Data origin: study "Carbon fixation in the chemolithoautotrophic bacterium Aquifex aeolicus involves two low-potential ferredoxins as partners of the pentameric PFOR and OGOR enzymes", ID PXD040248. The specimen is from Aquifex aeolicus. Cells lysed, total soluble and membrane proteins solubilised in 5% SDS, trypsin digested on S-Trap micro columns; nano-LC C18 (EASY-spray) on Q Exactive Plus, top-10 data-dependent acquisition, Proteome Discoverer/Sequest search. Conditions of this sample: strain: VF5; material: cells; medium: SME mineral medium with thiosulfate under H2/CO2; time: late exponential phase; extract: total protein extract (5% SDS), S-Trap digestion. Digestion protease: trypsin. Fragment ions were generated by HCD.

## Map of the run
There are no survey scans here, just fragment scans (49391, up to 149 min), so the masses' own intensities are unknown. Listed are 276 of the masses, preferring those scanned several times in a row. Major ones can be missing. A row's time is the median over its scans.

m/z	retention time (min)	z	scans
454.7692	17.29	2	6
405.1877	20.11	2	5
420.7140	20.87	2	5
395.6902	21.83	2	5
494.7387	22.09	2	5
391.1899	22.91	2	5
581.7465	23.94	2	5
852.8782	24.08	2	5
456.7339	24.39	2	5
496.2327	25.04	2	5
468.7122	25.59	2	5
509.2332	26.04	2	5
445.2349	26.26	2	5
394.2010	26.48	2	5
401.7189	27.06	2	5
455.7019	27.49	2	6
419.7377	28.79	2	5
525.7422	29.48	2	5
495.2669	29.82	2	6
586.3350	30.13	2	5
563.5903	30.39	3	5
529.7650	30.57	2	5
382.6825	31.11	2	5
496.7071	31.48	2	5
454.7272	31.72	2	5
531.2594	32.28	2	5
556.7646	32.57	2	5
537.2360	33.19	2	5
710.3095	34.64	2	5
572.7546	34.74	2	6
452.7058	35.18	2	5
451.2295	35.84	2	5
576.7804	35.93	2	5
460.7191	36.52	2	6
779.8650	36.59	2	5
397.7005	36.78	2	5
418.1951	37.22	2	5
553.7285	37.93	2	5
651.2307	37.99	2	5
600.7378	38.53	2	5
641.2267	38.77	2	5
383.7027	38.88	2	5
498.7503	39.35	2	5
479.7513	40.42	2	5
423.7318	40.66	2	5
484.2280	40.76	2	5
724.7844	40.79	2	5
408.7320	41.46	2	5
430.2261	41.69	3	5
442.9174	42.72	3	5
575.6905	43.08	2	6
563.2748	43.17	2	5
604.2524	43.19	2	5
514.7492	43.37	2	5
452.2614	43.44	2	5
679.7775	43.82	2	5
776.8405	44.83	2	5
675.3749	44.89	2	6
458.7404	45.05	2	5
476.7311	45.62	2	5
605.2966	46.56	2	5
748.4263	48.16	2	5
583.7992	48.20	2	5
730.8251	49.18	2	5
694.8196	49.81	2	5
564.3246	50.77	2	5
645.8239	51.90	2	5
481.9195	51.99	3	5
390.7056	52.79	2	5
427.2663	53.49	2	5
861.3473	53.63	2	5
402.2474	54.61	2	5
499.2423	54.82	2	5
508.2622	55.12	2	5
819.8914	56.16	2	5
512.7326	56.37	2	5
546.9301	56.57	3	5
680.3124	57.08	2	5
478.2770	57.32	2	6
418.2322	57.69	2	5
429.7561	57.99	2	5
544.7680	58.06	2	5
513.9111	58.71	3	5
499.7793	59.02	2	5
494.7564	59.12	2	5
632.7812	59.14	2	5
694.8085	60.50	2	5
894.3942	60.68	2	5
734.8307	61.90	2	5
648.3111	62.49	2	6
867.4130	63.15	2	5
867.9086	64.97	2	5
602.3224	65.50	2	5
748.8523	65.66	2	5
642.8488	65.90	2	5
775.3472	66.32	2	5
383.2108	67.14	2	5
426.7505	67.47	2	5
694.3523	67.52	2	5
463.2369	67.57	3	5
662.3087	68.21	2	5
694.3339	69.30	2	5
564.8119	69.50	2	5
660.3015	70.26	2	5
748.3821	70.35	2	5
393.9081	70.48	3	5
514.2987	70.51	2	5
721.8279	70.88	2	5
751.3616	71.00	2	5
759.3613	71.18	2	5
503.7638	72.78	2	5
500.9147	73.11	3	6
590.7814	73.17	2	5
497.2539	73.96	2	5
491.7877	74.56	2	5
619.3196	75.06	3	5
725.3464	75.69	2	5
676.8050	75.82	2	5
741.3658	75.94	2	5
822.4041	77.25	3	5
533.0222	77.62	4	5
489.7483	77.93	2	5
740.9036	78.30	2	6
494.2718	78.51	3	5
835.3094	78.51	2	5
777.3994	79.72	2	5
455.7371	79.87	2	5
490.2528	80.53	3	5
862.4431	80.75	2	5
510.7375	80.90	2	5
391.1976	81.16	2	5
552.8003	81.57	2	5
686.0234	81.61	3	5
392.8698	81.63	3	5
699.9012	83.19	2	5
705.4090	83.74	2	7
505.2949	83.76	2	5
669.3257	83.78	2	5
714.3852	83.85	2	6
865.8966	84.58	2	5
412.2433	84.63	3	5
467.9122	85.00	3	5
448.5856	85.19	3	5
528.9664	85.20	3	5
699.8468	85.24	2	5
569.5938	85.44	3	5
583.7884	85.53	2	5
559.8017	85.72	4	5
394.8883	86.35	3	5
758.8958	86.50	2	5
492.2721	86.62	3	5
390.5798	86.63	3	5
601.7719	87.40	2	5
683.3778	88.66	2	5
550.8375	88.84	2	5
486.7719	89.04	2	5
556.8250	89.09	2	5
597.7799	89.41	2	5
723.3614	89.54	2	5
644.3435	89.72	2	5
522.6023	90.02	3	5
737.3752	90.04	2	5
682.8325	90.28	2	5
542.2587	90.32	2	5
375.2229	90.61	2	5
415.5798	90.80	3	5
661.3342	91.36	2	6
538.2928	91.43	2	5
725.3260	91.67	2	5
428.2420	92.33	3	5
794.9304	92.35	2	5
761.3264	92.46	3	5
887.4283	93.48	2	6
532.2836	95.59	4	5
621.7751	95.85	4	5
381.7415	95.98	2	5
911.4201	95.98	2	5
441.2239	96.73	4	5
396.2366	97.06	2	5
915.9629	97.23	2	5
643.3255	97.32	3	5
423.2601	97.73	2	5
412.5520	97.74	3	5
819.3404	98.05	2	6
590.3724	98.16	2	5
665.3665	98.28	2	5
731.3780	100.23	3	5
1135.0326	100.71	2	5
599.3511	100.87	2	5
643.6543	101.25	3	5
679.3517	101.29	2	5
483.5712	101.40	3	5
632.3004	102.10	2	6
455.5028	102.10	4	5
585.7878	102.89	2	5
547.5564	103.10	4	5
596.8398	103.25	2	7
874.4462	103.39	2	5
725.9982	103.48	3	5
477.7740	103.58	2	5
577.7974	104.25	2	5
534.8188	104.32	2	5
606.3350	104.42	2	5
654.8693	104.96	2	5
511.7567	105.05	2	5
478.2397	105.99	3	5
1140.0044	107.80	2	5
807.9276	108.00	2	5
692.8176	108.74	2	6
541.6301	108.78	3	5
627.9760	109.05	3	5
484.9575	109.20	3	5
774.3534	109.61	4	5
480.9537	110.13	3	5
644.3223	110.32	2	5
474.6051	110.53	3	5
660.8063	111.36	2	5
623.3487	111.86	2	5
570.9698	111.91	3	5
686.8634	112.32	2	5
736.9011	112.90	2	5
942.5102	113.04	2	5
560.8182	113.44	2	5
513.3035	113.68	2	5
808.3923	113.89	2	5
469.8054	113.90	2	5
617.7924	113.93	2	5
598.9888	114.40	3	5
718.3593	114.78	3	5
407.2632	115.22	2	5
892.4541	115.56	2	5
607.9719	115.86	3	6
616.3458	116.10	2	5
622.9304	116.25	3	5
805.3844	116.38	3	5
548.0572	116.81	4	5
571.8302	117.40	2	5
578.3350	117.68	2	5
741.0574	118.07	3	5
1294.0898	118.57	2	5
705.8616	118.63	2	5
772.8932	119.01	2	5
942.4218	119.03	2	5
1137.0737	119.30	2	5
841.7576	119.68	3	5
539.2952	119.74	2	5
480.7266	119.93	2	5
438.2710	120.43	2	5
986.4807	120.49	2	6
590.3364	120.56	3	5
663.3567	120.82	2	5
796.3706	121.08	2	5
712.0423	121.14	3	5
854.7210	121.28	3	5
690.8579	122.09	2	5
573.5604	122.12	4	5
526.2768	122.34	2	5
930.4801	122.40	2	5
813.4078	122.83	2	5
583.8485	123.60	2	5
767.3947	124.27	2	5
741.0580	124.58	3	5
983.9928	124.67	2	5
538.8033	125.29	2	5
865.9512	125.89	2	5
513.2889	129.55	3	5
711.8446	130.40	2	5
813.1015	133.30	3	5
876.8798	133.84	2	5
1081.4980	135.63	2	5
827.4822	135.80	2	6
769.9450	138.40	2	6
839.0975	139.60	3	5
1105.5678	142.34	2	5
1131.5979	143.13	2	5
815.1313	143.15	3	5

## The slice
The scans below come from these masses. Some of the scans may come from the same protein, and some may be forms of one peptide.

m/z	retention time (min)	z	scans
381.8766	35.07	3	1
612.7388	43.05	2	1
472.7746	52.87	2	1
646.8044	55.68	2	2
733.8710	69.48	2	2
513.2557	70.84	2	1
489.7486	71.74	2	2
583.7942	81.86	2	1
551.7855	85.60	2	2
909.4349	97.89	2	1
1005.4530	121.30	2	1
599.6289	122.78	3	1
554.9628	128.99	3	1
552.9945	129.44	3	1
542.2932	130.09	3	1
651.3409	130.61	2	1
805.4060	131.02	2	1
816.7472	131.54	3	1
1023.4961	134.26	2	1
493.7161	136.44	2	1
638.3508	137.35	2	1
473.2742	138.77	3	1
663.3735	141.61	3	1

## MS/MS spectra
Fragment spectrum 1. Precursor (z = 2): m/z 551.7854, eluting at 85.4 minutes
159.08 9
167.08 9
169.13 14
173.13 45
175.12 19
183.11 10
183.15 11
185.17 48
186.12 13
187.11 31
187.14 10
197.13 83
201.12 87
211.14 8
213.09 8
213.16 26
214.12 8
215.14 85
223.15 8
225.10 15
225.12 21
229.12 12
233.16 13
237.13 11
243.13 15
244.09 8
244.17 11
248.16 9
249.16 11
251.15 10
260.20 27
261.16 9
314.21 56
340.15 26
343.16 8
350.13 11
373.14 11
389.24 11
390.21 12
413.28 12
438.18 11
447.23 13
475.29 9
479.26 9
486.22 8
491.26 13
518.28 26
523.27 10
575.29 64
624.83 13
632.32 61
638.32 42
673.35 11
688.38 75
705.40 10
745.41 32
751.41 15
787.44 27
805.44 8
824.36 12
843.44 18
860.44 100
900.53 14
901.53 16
Interpreted peaks: y2 = 260.20, y3 = 389.24, y4 = 518.28, y5 = 632.32, y6 = 745.41, y7 = 860.44, b2 = 243.13, b2-H2O = 225.12, b3-H2O = 340.15, a2 = 215.14, int. DLN = 343.16, int. NEE = 373.14, int. LNEE = 486.22
Call: EIDLNEELK
Confidence: 0.98
Protein: Putative arsenical pump-driving ATPase 2 (arsA2, O66674)
Probably mixed in: SILVLGAGGASR (2+, m/z 550.82): y1 = 175.12, b2 = 201.12, b3 = 314.21, y4 = 390.21, b4 = 413.28, y5 = 447.23, y7 = 575.29, y8 = 688.38, y9 = 787.44, y10 = 900.53

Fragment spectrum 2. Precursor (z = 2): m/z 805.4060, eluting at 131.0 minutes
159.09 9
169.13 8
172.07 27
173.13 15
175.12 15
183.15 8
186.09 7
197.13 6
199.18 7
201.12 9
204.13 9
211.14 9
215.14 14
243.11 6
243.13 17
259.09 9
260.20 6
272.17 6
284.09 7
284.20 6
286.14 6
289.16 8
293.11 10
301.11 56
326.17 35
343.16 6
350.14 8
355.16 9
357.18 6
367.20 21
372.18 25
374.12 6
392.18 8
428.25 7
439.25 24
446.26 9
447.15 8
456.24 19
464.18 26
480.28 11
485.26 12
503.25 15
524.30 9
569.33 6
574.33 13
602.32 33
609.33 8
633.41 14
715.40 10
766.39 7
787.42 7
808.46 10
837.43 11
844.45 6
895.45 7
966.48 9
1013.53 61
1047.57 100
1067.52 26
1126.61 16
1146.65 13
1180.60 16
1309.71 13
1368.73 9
Interpreted peaks: y2 = 204.13, y4 = 446.26, y7 = 837.43, y9 = 1047.57, y10 = 1146.65, y11 = 1309.71, b2 = 172.07, b3 = 301.11, b4 = 464.18, y4-H2O = 428.25, b3-NH3 = 284.09, b4-NH3 = 447.15, int. GEY = 350.14, int. EYV = 392.18, int. PIYE = 503.25, int. PIYEV = 602.32, int. PIYEVI = 715.40
Call: NGEYVPIYEVIEGK
Confidence: 0.99
Protein: Reverse gyrase 1 (rgy1, O67037)
Probably mixed in: GQGWITAEYSMLPR (2+, m/z 804.89): y1 = 175.12, b2 = 186.09, b3 = 243.11, y2 = 272.17, y6 = 766.39, y8 = 966.48, y9 = 1067.52, y10 = 1180.60

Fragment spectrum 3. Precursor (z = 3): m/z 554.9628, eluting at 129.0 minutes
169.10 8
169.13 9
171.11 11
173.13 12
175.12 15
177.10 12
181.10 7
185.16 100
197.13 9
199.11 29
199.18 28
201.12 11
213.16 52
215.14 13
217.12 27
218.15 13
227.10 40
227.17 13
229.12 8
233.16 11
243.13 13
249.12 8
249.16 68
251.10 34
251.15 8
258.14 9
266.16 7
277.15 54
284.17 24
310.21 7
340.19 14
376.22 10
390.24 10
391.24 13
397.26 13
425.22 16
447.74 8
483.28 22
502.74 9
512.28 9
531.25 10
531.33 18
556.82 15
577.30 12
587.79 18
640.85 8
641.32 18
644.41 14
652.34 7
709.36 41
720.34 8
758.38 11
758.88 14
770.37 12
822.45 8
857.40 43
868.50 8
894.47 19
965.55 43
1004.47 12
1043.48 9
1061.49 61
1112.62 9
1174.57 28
Interpreted peaks: y2 = 284.17, y3 = 397.26, y4 = 512.28, y5 = 641.32, y6 = 770.37, y7 = 857.40, y8 = 1004.47, y8(2+) = 502.74, y9 = 1061.49, y9(2+) = 531.25, y10 = 1174.57, y10(2+) = 587.79, b2 = 213.16, b3 = 376.22, b13(2+) = 758.88, y2-H2O = 266.16, y9-H2O = 1043.48, a2 = 185.16, int. LYL = 390.24
Call: VLYLLGFSEEDIHK
Confidence: 0.99
Protein: Reverse gyrase 1 (rgy1, O67037)

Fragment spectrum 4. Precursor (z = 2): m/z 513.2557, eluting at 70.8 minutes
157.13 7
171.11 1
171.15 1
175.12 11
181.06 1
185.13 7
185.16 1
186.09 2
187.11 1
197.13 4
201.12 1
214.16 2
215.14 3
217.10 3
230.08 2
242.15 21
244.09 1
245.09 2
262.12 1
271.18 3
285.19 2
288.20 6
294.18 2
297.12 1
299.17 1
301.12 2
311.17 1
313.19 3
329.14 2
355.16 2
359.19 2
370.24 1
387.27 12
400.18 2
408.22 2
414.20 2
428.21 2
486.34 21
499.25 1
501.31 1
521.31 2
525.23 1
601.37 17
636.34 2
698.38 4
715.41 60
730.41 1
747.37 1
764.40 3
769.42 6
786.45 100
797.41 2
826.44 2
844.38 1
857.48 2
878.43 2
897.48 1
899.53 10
Interpreted peaks: y2 = 294.18, y3 = 408.22, y4 = 521.31, y5 = 636.34, y6 = 764.40, y7 = 878.43, b2 = 262.12, y6-NH3 = 747.37, b2-NH3 = 245.09
Call: FNQDINFK
Confidence: 0.90
Protein: Reverse gyrase 1 (rgy1, O67037)

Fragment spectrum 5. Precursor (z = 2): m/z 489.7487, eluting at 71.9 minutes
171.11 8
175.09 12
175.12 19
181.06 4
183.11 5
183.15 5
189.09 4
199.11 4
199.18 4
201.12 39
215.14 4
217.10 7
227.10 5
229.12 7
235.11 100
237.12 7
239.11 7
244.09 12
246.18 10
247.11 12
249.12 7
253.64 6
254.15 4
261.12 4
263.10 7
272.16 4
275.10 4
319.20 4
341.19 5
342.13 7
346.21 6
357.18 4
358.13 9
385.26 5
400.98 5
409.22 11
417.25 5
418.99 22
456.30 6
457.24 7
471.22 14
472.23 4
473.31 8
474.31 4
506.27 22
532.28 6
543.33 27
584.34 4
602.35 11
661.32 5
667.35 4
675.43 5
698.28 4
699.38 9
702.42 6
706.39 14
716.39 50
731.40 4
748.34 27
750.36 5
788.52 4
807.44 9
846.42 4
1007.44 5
Interpreted peaks: y2 = 246.18, y4 = 473.31, y5 = 602.35, y6 = 716.39, b2 = 263.10, y5-H2O = 584.34, a2 = 235.11, int. ENL = 357.18, int. NEN = 358.13, int. NENL = 471.22
Call: DFNENLVK
Confidence: 0.98
Protein: Reverse gyrase 1 (rgy1, O67037)
Probably mixed in: GLTYSAPLR (2+, m/z 489.27): b2 = 171.11, y1 = 175.12, b3 = 272.16, y3 = 385.26, y4 = 456.30, y5 = 543.33, y6 = 706.39, y7 = 807.44

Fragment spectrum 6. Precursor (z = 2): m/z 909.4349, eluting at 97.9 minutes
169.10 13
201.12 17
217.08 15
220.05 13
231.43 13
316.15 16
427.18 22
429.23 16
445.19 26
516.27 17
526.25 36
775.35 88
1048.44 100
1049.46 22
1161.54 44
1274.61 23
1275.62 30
Interpreted peaks: y7 = 775.35, y10 = 1048.44, y11 = 1161.54, y12 = 1274.61, b4 = 445.19, b4-H2O = 427.18, b5-H2O = 526.25, a2 = 201.12, a3 = 316.15, int. DT = 217.08, int. DTVL = 429.23, y12+i = 1275.62
Call: EVDTVLIGTDPDTEGEK
Confidence: 0.90
Protein: Reverse gyrase 1 (rgy1, O67037)

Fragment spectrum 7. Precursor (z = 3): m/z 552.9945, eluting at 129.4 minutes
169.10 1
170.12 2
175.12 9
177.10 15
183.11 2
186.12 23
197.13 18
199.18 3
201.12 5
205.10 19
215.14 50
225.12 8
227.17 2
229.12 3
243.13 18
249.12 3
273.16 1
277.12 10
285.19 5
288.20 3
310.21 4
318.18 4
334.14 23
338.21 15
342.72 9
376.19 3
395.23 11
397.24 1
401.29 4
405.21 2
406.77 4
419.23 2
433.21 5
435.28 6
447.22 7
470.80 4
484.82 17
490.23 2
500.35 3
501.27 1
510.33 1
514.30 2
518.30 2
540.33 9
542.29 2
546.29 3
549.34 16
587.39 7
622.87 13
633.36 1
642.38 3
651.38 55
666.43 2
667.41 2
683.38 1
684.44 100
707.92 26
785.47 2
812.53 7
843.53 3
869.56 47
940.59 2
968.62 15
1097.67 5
Interpreted peaks: y1 = 175.12, y2 = 288.20, y3 = 401.29, y4 = 500.35, y5 = 587.39, y6 = 684.44, y6(2+) = 342.72, y7 = 812.53, y7(2+) = 406.77, y8 = 869.56, y8(2+) = 435.28, y9 = 968.62, y9(2+) = 484.82, y10 = 1097.67, y10(2+) = 549.34, y11(2+) = 622.87, y12(2+) = 651.38, y13(2+) = 707.92, b2 = 243.13, y5-H2O(2+) = 285.19, y6-H2O = 666.43, y6-NH3 = 667.41, y10-H2O(2+) = 540.33, y12-H2O(2+) = 642.38, b2-H2O = 225.12, b3-H2O = 338.21, b4-H2O = 395.23, b5-H2O = 542.29, a2 = 215.14, int. GF-CO = 177.10, int. GK = 186.12, int. LL-CO = 199.18, int. EV-CO = 201.12, int. GF = 205.10, int. LL = 227.17, int. EV = 229.12, int. FE-CO = 249.12, int. FE = 277.12, int. LGF = 318.18, int. GFE = 334.14, int. FEV = 376.19, int. GFEV = 433.21, int. LGFE = 447.22, int. PSVLL = 510.33
Call: ELLGFEVGKPSVLLR
Confidence: 0.99
Protein: Reverse gyrase 1 (rgy1, O67037)

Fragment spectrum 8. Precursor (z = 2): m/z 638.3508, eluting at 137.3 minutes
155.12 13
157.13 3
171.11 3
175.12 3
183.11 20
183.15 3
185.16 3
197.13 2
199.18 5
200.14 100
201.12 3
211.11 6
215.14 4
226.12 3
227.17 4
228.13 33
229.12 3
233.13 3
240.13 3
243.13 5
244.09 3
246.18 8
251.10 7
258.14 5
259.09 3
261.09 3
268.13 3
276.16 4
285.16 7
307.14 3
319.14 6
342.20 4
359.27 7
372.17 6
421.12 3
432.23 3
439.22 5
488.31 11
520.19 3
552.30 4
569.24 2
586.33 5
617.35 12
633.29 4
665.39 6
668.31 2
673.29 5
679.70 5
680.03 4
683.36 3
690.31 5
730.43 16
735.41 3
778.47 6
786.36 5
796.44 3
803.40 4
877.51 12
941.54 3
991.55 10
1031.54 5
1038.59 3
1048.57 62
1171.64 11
Interpreted peaks: y2 = 246.18, y3 = 359.27, y4 = 488.31, y5 = 617.35, y6 = 730.43, y7 = 877.51, y8 = 991.55, y9 = 1048.57, b2 = 228.13, b3 = 285.16, y9-NH3 = 1031.54, b2-NH3 = 211.11, b3-NH3 = 268.13, a2 = 200.14, int. LG = 171.11, int. LE-CO = 215.14, int. LE = 243.13, int. EE = 259.09, int. GNF = 319.14, int. EIV = 342.20, int. LEE = 372.17, int. LGNF = 432.23
Call: NLGNFLEEIVK
Confidence: 0.99
Protein: Putative arsenical pump-driving ATPase 2 (arsA2, O66674)
Probably mixed in: MEC[Carbamidomethyl]VLENPYILIYEK (3+, m/z 638.65): b2 = 261.09, y2 = 276.16, b3 = 421.12, y3 = 439.22, b4 = 520.19, y4 = 552.30, y5 = 665.39, y6 = 778.47, y7 = 941.54, y8 = 1038.59

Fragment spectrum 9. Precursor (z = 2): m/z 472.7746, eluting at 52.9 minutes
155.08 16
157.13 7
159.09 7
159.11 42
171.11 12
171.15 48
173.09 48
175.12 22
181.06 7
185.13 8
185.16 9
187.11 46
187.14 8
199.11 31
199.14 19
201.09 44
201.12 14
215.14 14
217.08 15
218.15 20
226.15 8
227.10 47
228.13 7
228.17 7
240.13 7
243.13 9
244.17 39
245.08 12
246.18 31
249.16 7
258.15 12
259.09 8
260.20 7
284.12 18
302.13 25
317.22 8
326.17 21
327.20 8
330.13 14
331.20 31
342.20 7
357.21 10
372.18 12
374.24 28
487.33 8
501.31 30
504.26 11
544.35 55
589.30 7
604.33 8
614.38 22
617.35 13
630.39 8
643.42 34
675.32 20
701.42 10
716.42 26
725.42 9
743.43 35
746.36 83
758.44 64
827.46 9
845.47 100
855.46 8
Interpreted peaks: y2 = 218.15, y3 = 317.22, y4 = 374.24, y5 = 487.33, y5(2+) = 244.17, y6 = 544.35, y7 = 643.42, y8 = 758.44, y9 = 845.47, b2 = 187.11, b3 = 302.13, y2-NH3 = 201.12, y4-NH3 = 357.21, y9-H2O = 827.46, b3-H2O = 284.12, a2 = 159.11, int. GIG = 228.13, int. VGIG = 327.20
Call: VSDVGIGVAK
Confidence: 0.99
Protein: Reverse gyrase 1 (rgy1, O67037)
Probably mixed in: AEELGISPK (2+, m/z 472.26): b2 = 201.09, b3 = 330.13, y3 = 331.20, y5 = 501.31, y6 = 614.38, y7 = 743.43

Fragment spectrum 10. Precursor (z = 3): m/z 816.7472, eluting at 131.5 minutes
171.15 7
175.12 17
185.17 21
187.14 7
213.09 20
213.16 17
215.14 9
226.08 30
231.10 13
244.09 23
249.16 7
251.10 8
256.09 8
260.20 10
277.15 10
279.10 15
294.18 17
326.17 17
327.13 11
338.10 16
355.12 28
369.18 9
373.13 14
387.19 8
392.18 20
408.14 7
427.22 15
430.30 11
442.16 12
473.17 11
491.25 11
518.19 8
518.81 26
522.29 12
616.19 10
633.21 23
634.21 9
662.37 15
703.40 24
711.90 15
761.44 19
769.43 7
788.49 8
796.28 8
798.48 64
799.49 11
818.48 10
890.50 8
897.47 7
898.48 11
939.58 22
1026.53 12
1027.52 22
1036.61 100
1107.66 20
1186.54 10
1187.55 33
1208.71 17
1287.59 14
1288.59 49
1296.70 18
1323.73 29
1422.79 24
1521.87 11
Interpreted peaks: y2 = 260.20, y3(2+) = 187.14, y4 = 430.30, y9 = 939.58, y10 = 1036.61, y10(2+) = 518.81, y11 = 1107.66, y12 = 1208.71, y13 = 1323.73, y13(2+) = 662.37, y14 = 1422.79, y14(2+) = 711.90, y15 = 1521.87, y15(2+) = 761.44, b2 = 244.09, b3 = 373.13, y17-H2O(2+) = 890.50, b2-H2O = 226.08, b3-H2O = 355.12, b4-H2O = 518.19, b5-H2O = 633.21, b5-NH3 = 634.21, b6-H2O = 796.28, int. IV-CO = 185.17, int. IV = 213.16, int. TL = 215.14, int. YI-CO = 249.16, int. YD-CO = 251.10, int. YI = 277.15, int. YD = 279.10, int. VDTA = 387.19, int. DYI = 392.18, int. EYD = 408.14, int. YDY = 442.16, int. DYIV = 491.25
Call: ENEYDYIVVDTAPTGHTLGLLK
Confidence: 0.99
Protein: Putative arsenical pump-driving ATPase 2 (arsA2, O66674)

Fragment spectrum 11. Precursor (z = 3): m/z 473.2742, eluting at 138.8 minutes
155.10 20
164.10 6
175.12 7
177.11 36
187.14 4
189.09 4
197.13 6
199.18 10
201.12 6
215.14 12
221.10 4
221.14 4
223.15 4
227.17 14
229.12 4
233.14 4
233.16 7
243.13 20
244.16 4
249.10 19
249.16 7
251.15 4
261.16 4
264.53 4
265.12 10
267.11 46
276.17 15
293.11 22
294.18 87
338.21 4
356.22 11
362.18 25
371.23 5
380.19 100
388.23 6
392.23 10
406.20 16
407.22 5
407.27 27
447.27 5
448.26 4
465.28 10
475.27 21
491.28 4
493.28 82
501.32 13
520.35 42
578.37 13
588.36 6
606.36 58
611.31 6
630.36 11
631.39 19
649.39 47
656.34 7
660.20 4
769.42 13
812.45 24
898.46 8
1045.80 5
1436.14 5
Interpreted peaks: y2 = 294.18, y3 = 407.27, y4 = 520.35, y5 = 649.39, y6 = 812.45, b2 = 267.11, b3 = 380.19, b4 = 493.28, b5 = 606.36, b6 = 769.42, b7 = 898.46, y2-H2O = 276.17, y5-H2O = 631.39, b2-H2O = 249.10, b3-H2O = 362.18, b4-H2O = 475.27, a4 = 465.28, a5 = 578.37, int. LL-CO = 199.18, int. EL-CO = 215.14, int. HL-CO = 223.15, int. LL = 227.17, int. IF-CO = 233.16, int. EL = 243.13, int. HL = 251.15, int. IF = 261.16, int. YE-CO = 265.12, int. YE = 293.11, int. ELI-H2O = 338.21, int. ELI = 356.22, int. LYE = 406.20
Call: EHLLLYELIFK
Confidence: 0.99
Protein: Reverse gyrase 1 (rgy1, O67037)

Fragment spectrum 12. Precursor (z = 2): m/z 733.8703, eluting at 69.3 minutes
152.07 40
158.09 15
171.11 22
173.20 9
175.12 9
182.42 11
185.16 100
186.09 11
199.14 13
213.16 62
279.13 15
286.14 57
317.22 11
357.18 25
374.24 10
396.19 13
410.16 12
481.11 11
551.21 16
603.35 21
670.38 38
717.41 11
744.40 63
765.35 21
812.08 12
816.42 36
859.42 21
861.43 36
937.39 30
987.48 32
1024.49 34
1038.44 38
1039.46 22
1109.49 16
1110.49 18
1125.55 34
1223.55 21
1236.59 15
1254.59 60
Interpreted peaks: y3 = 374.24, y5 = 603.35, y7 = 861.43, y8 = 1024.49, y9 = 1125.55, y10 = 1254.59, b2 = 213.16, y10-H2O = 1236.59, a2 = 185.16
Call: IVETYEETQNLK
Confidence: 0.99
Protein: Reverse gyrase 1 (rgy1, O67037)

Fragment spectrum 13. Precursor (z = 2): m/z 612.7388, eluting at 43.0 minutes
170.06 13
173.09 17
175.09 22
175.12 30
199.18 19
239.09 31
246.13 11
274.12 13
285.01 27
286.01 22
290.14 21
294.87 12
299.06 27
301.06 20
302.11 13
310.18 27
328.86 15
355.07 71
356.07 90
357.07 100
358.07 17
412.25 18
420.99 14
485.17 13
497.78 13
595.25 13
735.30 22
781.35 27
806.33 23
Interpreted peaks: -
Call: unknown

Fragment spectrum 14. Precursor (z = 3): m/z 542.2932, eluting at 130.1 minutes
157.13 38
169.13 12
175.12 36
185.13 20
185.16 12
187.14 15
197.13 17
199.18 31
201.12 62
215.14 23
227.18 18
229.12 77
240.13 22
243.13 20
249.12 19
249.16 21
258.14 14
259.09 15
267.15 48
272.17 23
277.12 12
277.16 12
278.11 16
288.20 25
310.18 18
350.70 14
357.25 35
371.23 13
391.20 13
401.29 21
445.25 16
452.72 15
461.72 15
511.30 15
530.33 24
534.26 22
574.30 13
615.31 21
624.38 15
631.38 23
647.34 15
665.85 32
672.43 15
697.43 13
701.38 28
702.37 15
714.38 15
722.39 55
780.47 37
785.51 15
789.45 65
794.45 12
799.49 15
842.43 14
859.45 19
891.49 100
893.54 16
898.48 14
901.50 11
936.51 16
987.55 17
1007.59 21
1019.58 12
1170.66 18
Interpreted peaks: -
Call: no confident match

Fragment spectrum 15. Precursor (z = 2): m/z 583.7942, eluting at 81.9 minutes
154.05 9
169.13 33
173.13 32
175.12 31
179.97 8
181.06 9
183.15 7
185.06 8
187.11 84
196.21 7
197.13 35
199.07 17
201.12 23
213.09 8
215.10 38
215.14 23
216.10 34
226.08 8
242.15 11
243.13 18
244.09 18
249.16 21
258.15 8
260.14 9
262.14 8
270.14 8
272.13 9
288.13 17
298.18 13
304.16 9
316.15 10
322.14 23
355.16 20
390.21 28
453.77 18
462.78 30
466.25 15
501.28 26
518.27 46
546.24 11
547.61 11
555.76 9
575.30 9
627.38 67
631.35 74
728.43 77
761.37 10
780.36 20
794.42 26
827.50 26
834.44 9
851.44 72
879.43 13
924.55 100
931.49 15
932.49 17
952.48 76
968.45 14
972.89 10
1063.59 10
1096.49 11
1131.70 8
Interpreted peaks: y1 = 175.12, y4 = 390.21, y5 = 518.27, y6 = 631.35, y7 = 794.42, y8 = 851.44, y9 = 952.48, b2 = 215.10, b3 = 316.15, b4-H2O = 355.16, a2 = 187.11, int. ASG = 216.10, int. VTG = 258.15, int. TGY = 322.14
Call: DVTGYLQASGR
Confidence: 0.99
Protein: Reverse gyrase 1 (rgy1, O67037)

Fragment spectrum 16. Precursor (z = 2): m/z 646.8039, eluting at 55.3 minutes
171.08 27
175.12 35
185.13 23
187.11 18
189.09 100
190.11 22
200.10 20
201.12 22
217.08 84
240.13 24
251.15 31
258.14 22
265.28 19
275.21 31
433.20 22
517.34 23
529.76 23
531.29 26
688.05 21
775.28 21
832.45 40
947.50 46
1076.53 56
Interpreted peaks: y2 = 275.21, y4 = 517.34, y6 = 832.45, y7 = 947.50, y8 = 1076.53, b2 = 217.08, y8-H2O(2+) = 529.76, a2 = 189.09
Call: SEEDWEEIKK
Confidence: 0.99
Protein: Reverse gyrase 1 (rgy1, O67037)

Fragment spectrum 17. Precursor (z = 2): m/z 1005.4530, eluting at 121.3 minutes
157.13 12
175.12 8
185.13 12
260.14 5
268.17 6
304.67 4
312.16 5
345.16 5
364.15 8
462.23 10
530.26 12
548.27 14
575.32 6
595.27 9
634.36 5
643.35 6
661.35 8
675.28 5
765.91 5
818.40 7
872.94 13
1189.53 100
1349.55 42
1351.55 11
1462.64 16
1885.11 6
Interpreted peaks: y1 = 175.12, y4 = 462.23, y5 = 575.32, y8 = 818.40, y11 = 1189.53, y11(2+) = 595.27, y12 = 1349.55, y12(2+) = 675.28, y13 = 1462.64, b2 = 185.13, b5 = 548.27, b6 = 661.35, b5-H2O = 530.26, b6-H2O = 643.35, a2 = 157.13, int. FDT = 364.15
Call: AIFDTLC[Carbamidomethyl]PNC[Carbamidomethyl]GGEISAER
Confidence: 0.90
Protein: Reverse gyrase 1 (rgy1, O67037)

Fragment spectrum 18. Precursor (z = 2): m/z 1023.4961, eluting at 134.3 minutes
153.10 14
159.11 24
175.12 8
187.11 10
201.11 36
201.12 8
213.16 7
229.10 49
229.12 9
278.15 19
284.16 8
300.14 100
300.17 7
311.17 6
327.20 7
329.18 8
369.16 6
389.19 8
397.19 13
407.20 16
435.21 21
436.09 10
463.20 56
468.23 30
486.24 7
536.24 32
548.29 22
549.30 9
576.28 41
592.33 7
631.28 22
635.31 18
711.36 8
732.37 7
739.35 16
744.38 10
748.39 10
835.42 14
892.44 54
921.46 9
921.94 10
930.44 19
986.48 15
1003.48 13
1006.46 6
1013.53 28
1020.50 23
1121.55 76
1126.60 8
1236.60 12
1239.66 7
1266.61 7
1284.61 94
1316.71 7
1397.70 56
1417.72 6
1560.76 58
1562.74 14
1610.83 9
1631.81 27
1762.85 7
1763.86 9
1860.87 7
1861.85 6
Interpreted peaks: y2 = 278.15, y3 = 407.20, y4 = 536.24, y5 = 635.31, y6 = 748.39, y7 = 835.42, y8 = 892.44, y9 = 1020.50, y10 = 1121.55, y11 = 1284.61, y12 = 1397.70, y13 = 1560.76, y14 = 1631.81, y15 = 1762.85, y16(2+) = 930.44, b2 = 187.11, b3 = 284.16, b5 = 486.24, y3-H2O = 389.19, y9-NH3 = 1003.48, y11-H2O = 1266.61, y16-H2O(2+) = 921.46, y16-NH3(2+) = 921.94, b4-H2O = 397.19, b5-H2O = 468.23, b6-H2O = 631.28, b7-H2O = 744.38, a2 = 159.11, int. PM-CO = 201.11, int. SL = 201.12, int. LV = 213.16, int. PM = 229.10, int. VE = 229.12, int. PMA = 300.14, int. PMAY = 463.20, int. PMAYL = 576.28, int. PMAYLY = 739.35, y15+i = 1763.86
Call: SVPMAYLYTQGSLVEEMK
Confidence: 0.99
Protein: Reverse gyrase 1 (rgy1, O67037)

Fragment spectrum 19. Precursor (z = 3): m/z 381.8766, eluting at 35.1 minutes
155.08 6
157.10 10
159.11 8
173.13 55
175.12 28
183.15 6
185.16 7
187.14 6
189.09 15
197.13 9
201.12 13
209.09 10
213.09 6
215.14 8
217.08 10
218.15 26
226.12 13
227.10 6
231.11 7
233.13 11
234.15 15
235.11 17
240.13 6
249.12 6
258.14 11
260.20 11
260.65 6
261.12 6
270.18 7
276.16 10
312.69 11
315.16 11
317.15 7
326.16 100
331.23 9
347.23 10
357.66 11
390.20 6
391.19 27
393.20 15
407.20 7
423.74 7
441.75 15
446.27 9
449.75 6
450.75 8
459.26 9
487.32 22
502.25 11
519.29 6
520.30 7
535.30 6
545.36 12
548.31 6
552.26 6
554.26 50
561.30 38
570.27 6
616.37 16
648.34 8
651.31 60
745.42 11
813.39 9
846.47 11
Interpreted peaks: y2 = 218.15, y3 = 331.23, y5 = 487.32, y6(2+) = 312.69, y8(2+) = 450.75, b6(2+) = 357.66, b7 = 813.39, b7(2+) = 407.20, y2-NH3 = 201.12, y8-H2O(2+) = 441.75, b2-H2O = 226.12, b2-NH3 = 227.10
Call: DKEFHGVIAK
Confidence: 0.99
Protein: Reverse gyrase 1 (rgy1, O67037)

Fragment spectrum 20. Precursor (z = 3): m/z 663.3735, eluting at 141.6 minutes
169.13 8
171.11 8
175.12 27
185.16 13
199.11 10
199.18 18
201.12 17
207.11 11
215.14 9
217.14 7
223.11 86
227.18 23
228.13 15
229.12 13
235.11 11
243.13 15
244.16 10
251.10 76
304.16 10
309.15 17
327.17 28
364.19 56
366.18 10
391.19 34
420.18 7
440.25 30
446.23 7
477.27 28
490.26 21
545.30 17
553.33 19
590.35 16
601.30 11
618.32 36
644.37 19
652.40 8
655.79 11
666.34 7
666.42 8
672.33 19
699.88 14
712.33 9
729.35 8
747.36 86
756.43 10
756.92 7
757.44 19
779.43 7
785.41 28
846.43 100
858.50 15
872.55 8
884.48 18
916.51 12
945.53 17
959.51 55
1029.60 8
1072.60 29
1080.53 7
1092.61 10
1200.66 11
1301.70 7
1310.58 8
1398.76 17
Interpreted peaks: y1 = 175.12, y2 = 304.16, y3 = 391.19, y4 = 490.26, y5 = 618.32, y6 = 747.36, y7 = 846.43, y8 = 959.51, y9 = 1072.60, y10 = 1200.66, y11 = 1301.70, y12 = 1398.76, y12(2+) = 699.88, y13(2+) = 756.43, b2 = 251.10, b3 = 364.19, b4 = 477.27, b5 = 590.35, b8 = 916.51, b9 = 1029.60, y5-NH3 = 601.30, y6-H2O = 729.35, a2 = 223.11, int. PT-CO = 171.11, int. PT = 199.11, int. II-CO = 199.18, int. VE-CO = 201.12, int. II = 227.18, int. QV = 228.13, int. VE = 229.12, int. PTQ-H2O = 309.15, int. PTQ = 327.17, int. LPTQ = 440.25, int. PTQLL = 553.33, int. PTQLLV = 652.40
Call: SYIILPTQLLVEQVSER
Confidence: 0.99
Protein: Reverse gyrase 1 (rgy1, O67037)

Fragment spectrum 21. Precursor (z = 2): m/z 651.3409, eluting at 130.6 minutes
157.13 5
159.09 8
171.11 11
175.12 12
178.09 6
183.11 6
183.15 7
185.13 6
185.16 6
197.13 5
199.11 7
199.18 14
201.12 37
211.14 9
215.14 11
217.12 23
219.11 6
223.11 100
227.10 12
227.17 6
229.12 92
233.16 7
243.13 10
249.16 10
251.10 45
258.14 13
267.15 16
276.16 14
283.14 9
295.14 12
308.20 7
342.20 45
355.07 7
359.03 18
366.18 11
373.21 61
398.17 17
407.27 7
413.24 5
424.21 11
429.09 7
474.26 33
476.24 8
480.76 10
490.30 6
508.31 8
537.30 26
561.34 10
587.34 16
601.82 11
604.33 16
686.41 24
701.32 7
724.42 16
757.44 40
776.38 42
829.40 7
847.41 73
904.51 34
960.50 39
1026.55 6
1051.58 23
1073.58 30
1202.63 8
Interpreted peaks: y2 = 276.16, y3 = 373.21, y4 = 474.26, y5 = 587.34, y6 = 686.41, y7 = 757.44, y8 = 904.51, y9 = 1051.58, b2 = 251.10, b3 = 398.17, y2-H2O = 258.14, a2 = 223.11, int. FFA = 366.18
Call: SYFFAVLTPEK
Confidence: 0.99
Protein: Putative arsenical pump-driving ATPase 2 (arsA2, O66674)

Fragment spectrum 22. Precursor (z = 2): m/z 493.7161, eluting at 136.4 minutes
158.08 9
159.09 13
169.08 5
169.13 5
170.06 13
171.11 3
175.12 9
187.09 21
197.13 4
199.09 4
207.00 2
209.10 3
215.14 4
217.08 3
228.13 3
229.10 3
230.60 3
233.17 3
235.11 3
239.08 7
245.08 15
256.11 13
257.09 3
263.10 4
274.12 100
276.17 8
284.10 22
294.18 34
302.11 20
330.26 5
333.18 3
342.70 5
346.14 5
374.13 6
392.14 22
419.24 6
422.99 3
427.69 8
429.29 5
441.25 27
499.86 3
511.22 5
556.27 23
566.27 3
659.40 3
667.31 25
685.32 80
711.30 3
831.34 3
Interpreted peaks: y2 = 294.18, y3 = 441.25, y4 = 556.27, y5 = 685.32, b2 = 302.11, y2-H2O = 276.17, y5-H2O = 667.31, y6-NH3(2+) = 427.69, b2-H2O = 284.10, a2 = 274.12, int. ED-CO = 217.08, int. DF-CO = 235.11, int. ED = 245.08, int. DF = 263.10, int. EDF-H2O = 374.13, int. EDF = 392.14, Imm-W = 159.09
Call: DWEDFFK
Confidence: 0.98
Protein: Reverse gyrase 1 (rgy1, O67037)

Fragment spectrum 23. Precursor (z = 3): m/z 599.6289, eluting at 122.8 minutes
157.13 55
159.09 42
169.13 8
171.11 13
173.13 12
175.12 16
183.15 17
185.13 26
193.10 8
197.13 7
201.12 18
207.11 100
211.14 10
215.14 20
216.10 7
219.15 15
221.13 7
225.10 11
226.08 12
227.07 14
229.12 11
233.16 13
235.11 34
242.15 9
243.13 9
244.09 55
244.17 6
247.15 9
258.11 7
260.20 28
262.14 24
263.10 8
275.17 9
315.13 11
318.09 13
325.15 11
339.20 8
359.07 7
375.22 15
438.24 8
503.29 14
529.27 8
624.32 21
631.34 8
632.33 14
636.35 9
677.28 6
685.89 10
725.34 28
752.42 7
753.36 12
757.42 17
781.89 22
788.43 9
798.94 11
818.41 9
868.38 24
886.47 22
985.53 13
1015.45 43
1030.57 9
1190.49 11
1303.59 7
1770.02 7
Interpreted peaks: y2 = 260.20, y3 = 375.22, y6 = 757.42, y7 = 886.47, y8 = 985.53, y10(2+) = 624.32, y12(2+) = 725.34, y13(2+) = 781.89, b2 = 235.11, a2 = 207.11, int. SDD = 318.09
Call: SFLSDDFVEERPDLK
Confidence: 0.99
Protein: Reverse gyrase 1 (rgy1, O67037)

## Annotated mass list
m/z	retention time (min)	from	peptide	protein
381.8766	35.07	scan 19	DKEFHGVIAK	rgy1
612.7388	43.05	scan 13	no label	-
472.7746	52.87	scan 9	VSDVGIGVAK	rgy1
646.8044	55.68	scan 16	SEEDWEEIKK	rgy1
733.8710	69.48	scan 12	IVETYEETQNLK	rgy1
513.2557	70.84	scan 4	FNQDINFK	rgy1
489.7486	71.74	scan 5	DFNENLVK	rgy1
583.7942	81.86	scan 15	DVTGYLQASGR	rgy1
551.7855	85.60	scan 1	EIDLNEELK	arsA2
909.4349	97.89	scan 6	EVDTVLIGTDPDTEGEK	rgy1
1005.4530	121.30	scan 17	AIFDTLC[Carbamidomethyl]PNC[Carbamidomethyl]GGEISAER	rgy1
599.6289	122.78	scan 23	SFLSDDFVEERPDLK	rgy1
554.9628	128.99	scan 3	VLYLLGFSEEDIHK	rgy1
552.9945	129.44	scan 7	ELLGFEVGKPSVLLR	rgy1
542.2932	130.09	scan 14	no label	-
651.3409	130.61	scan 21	SYFFAVLTPEK	arsA2
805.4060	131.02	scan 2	NGEYVPIYEVIEGK	rgy1
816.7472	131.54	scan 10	ENEYDYIVVDTAPTGHTLGLLK	arsA2
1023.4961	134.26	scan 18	SVPMAYLYTQGSLVEEMK	rgy1
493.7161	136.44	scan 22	DWEDFFK	rgy1
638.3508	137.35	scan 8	NLGNFLEEIVK	arsA2
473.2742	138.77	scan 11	EHLLLYELIFK	rgy1
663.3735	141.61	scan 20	SYIILPTQLLVEQVSER	rgy1

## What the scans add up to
- Scans 1, 8, 10 and 21: 4 peptides of Putative arsenical pump-driving ATPase 2 (arsA2, O66674). These scans cover residues 65-73, 125-146, 150-160 and 202-212 of its 299 residues.
- Scans 2, 3, 4, 5, 6, 7, 9, 11, 12, 15, 16, 17, 18, 19, 20, 22 and 23: 17 peptides of Reverse gyrase 1 (rgy1, O67037). These scans cover residues 4-21, 62-68, 120-136, 212-225, 239-248, 283-297, 299-310, 448-462, 506-516, 550-557, 652-675, 688-704, 742-749, 899-908, 960-970 and 1035-1052 of its 1146 residues.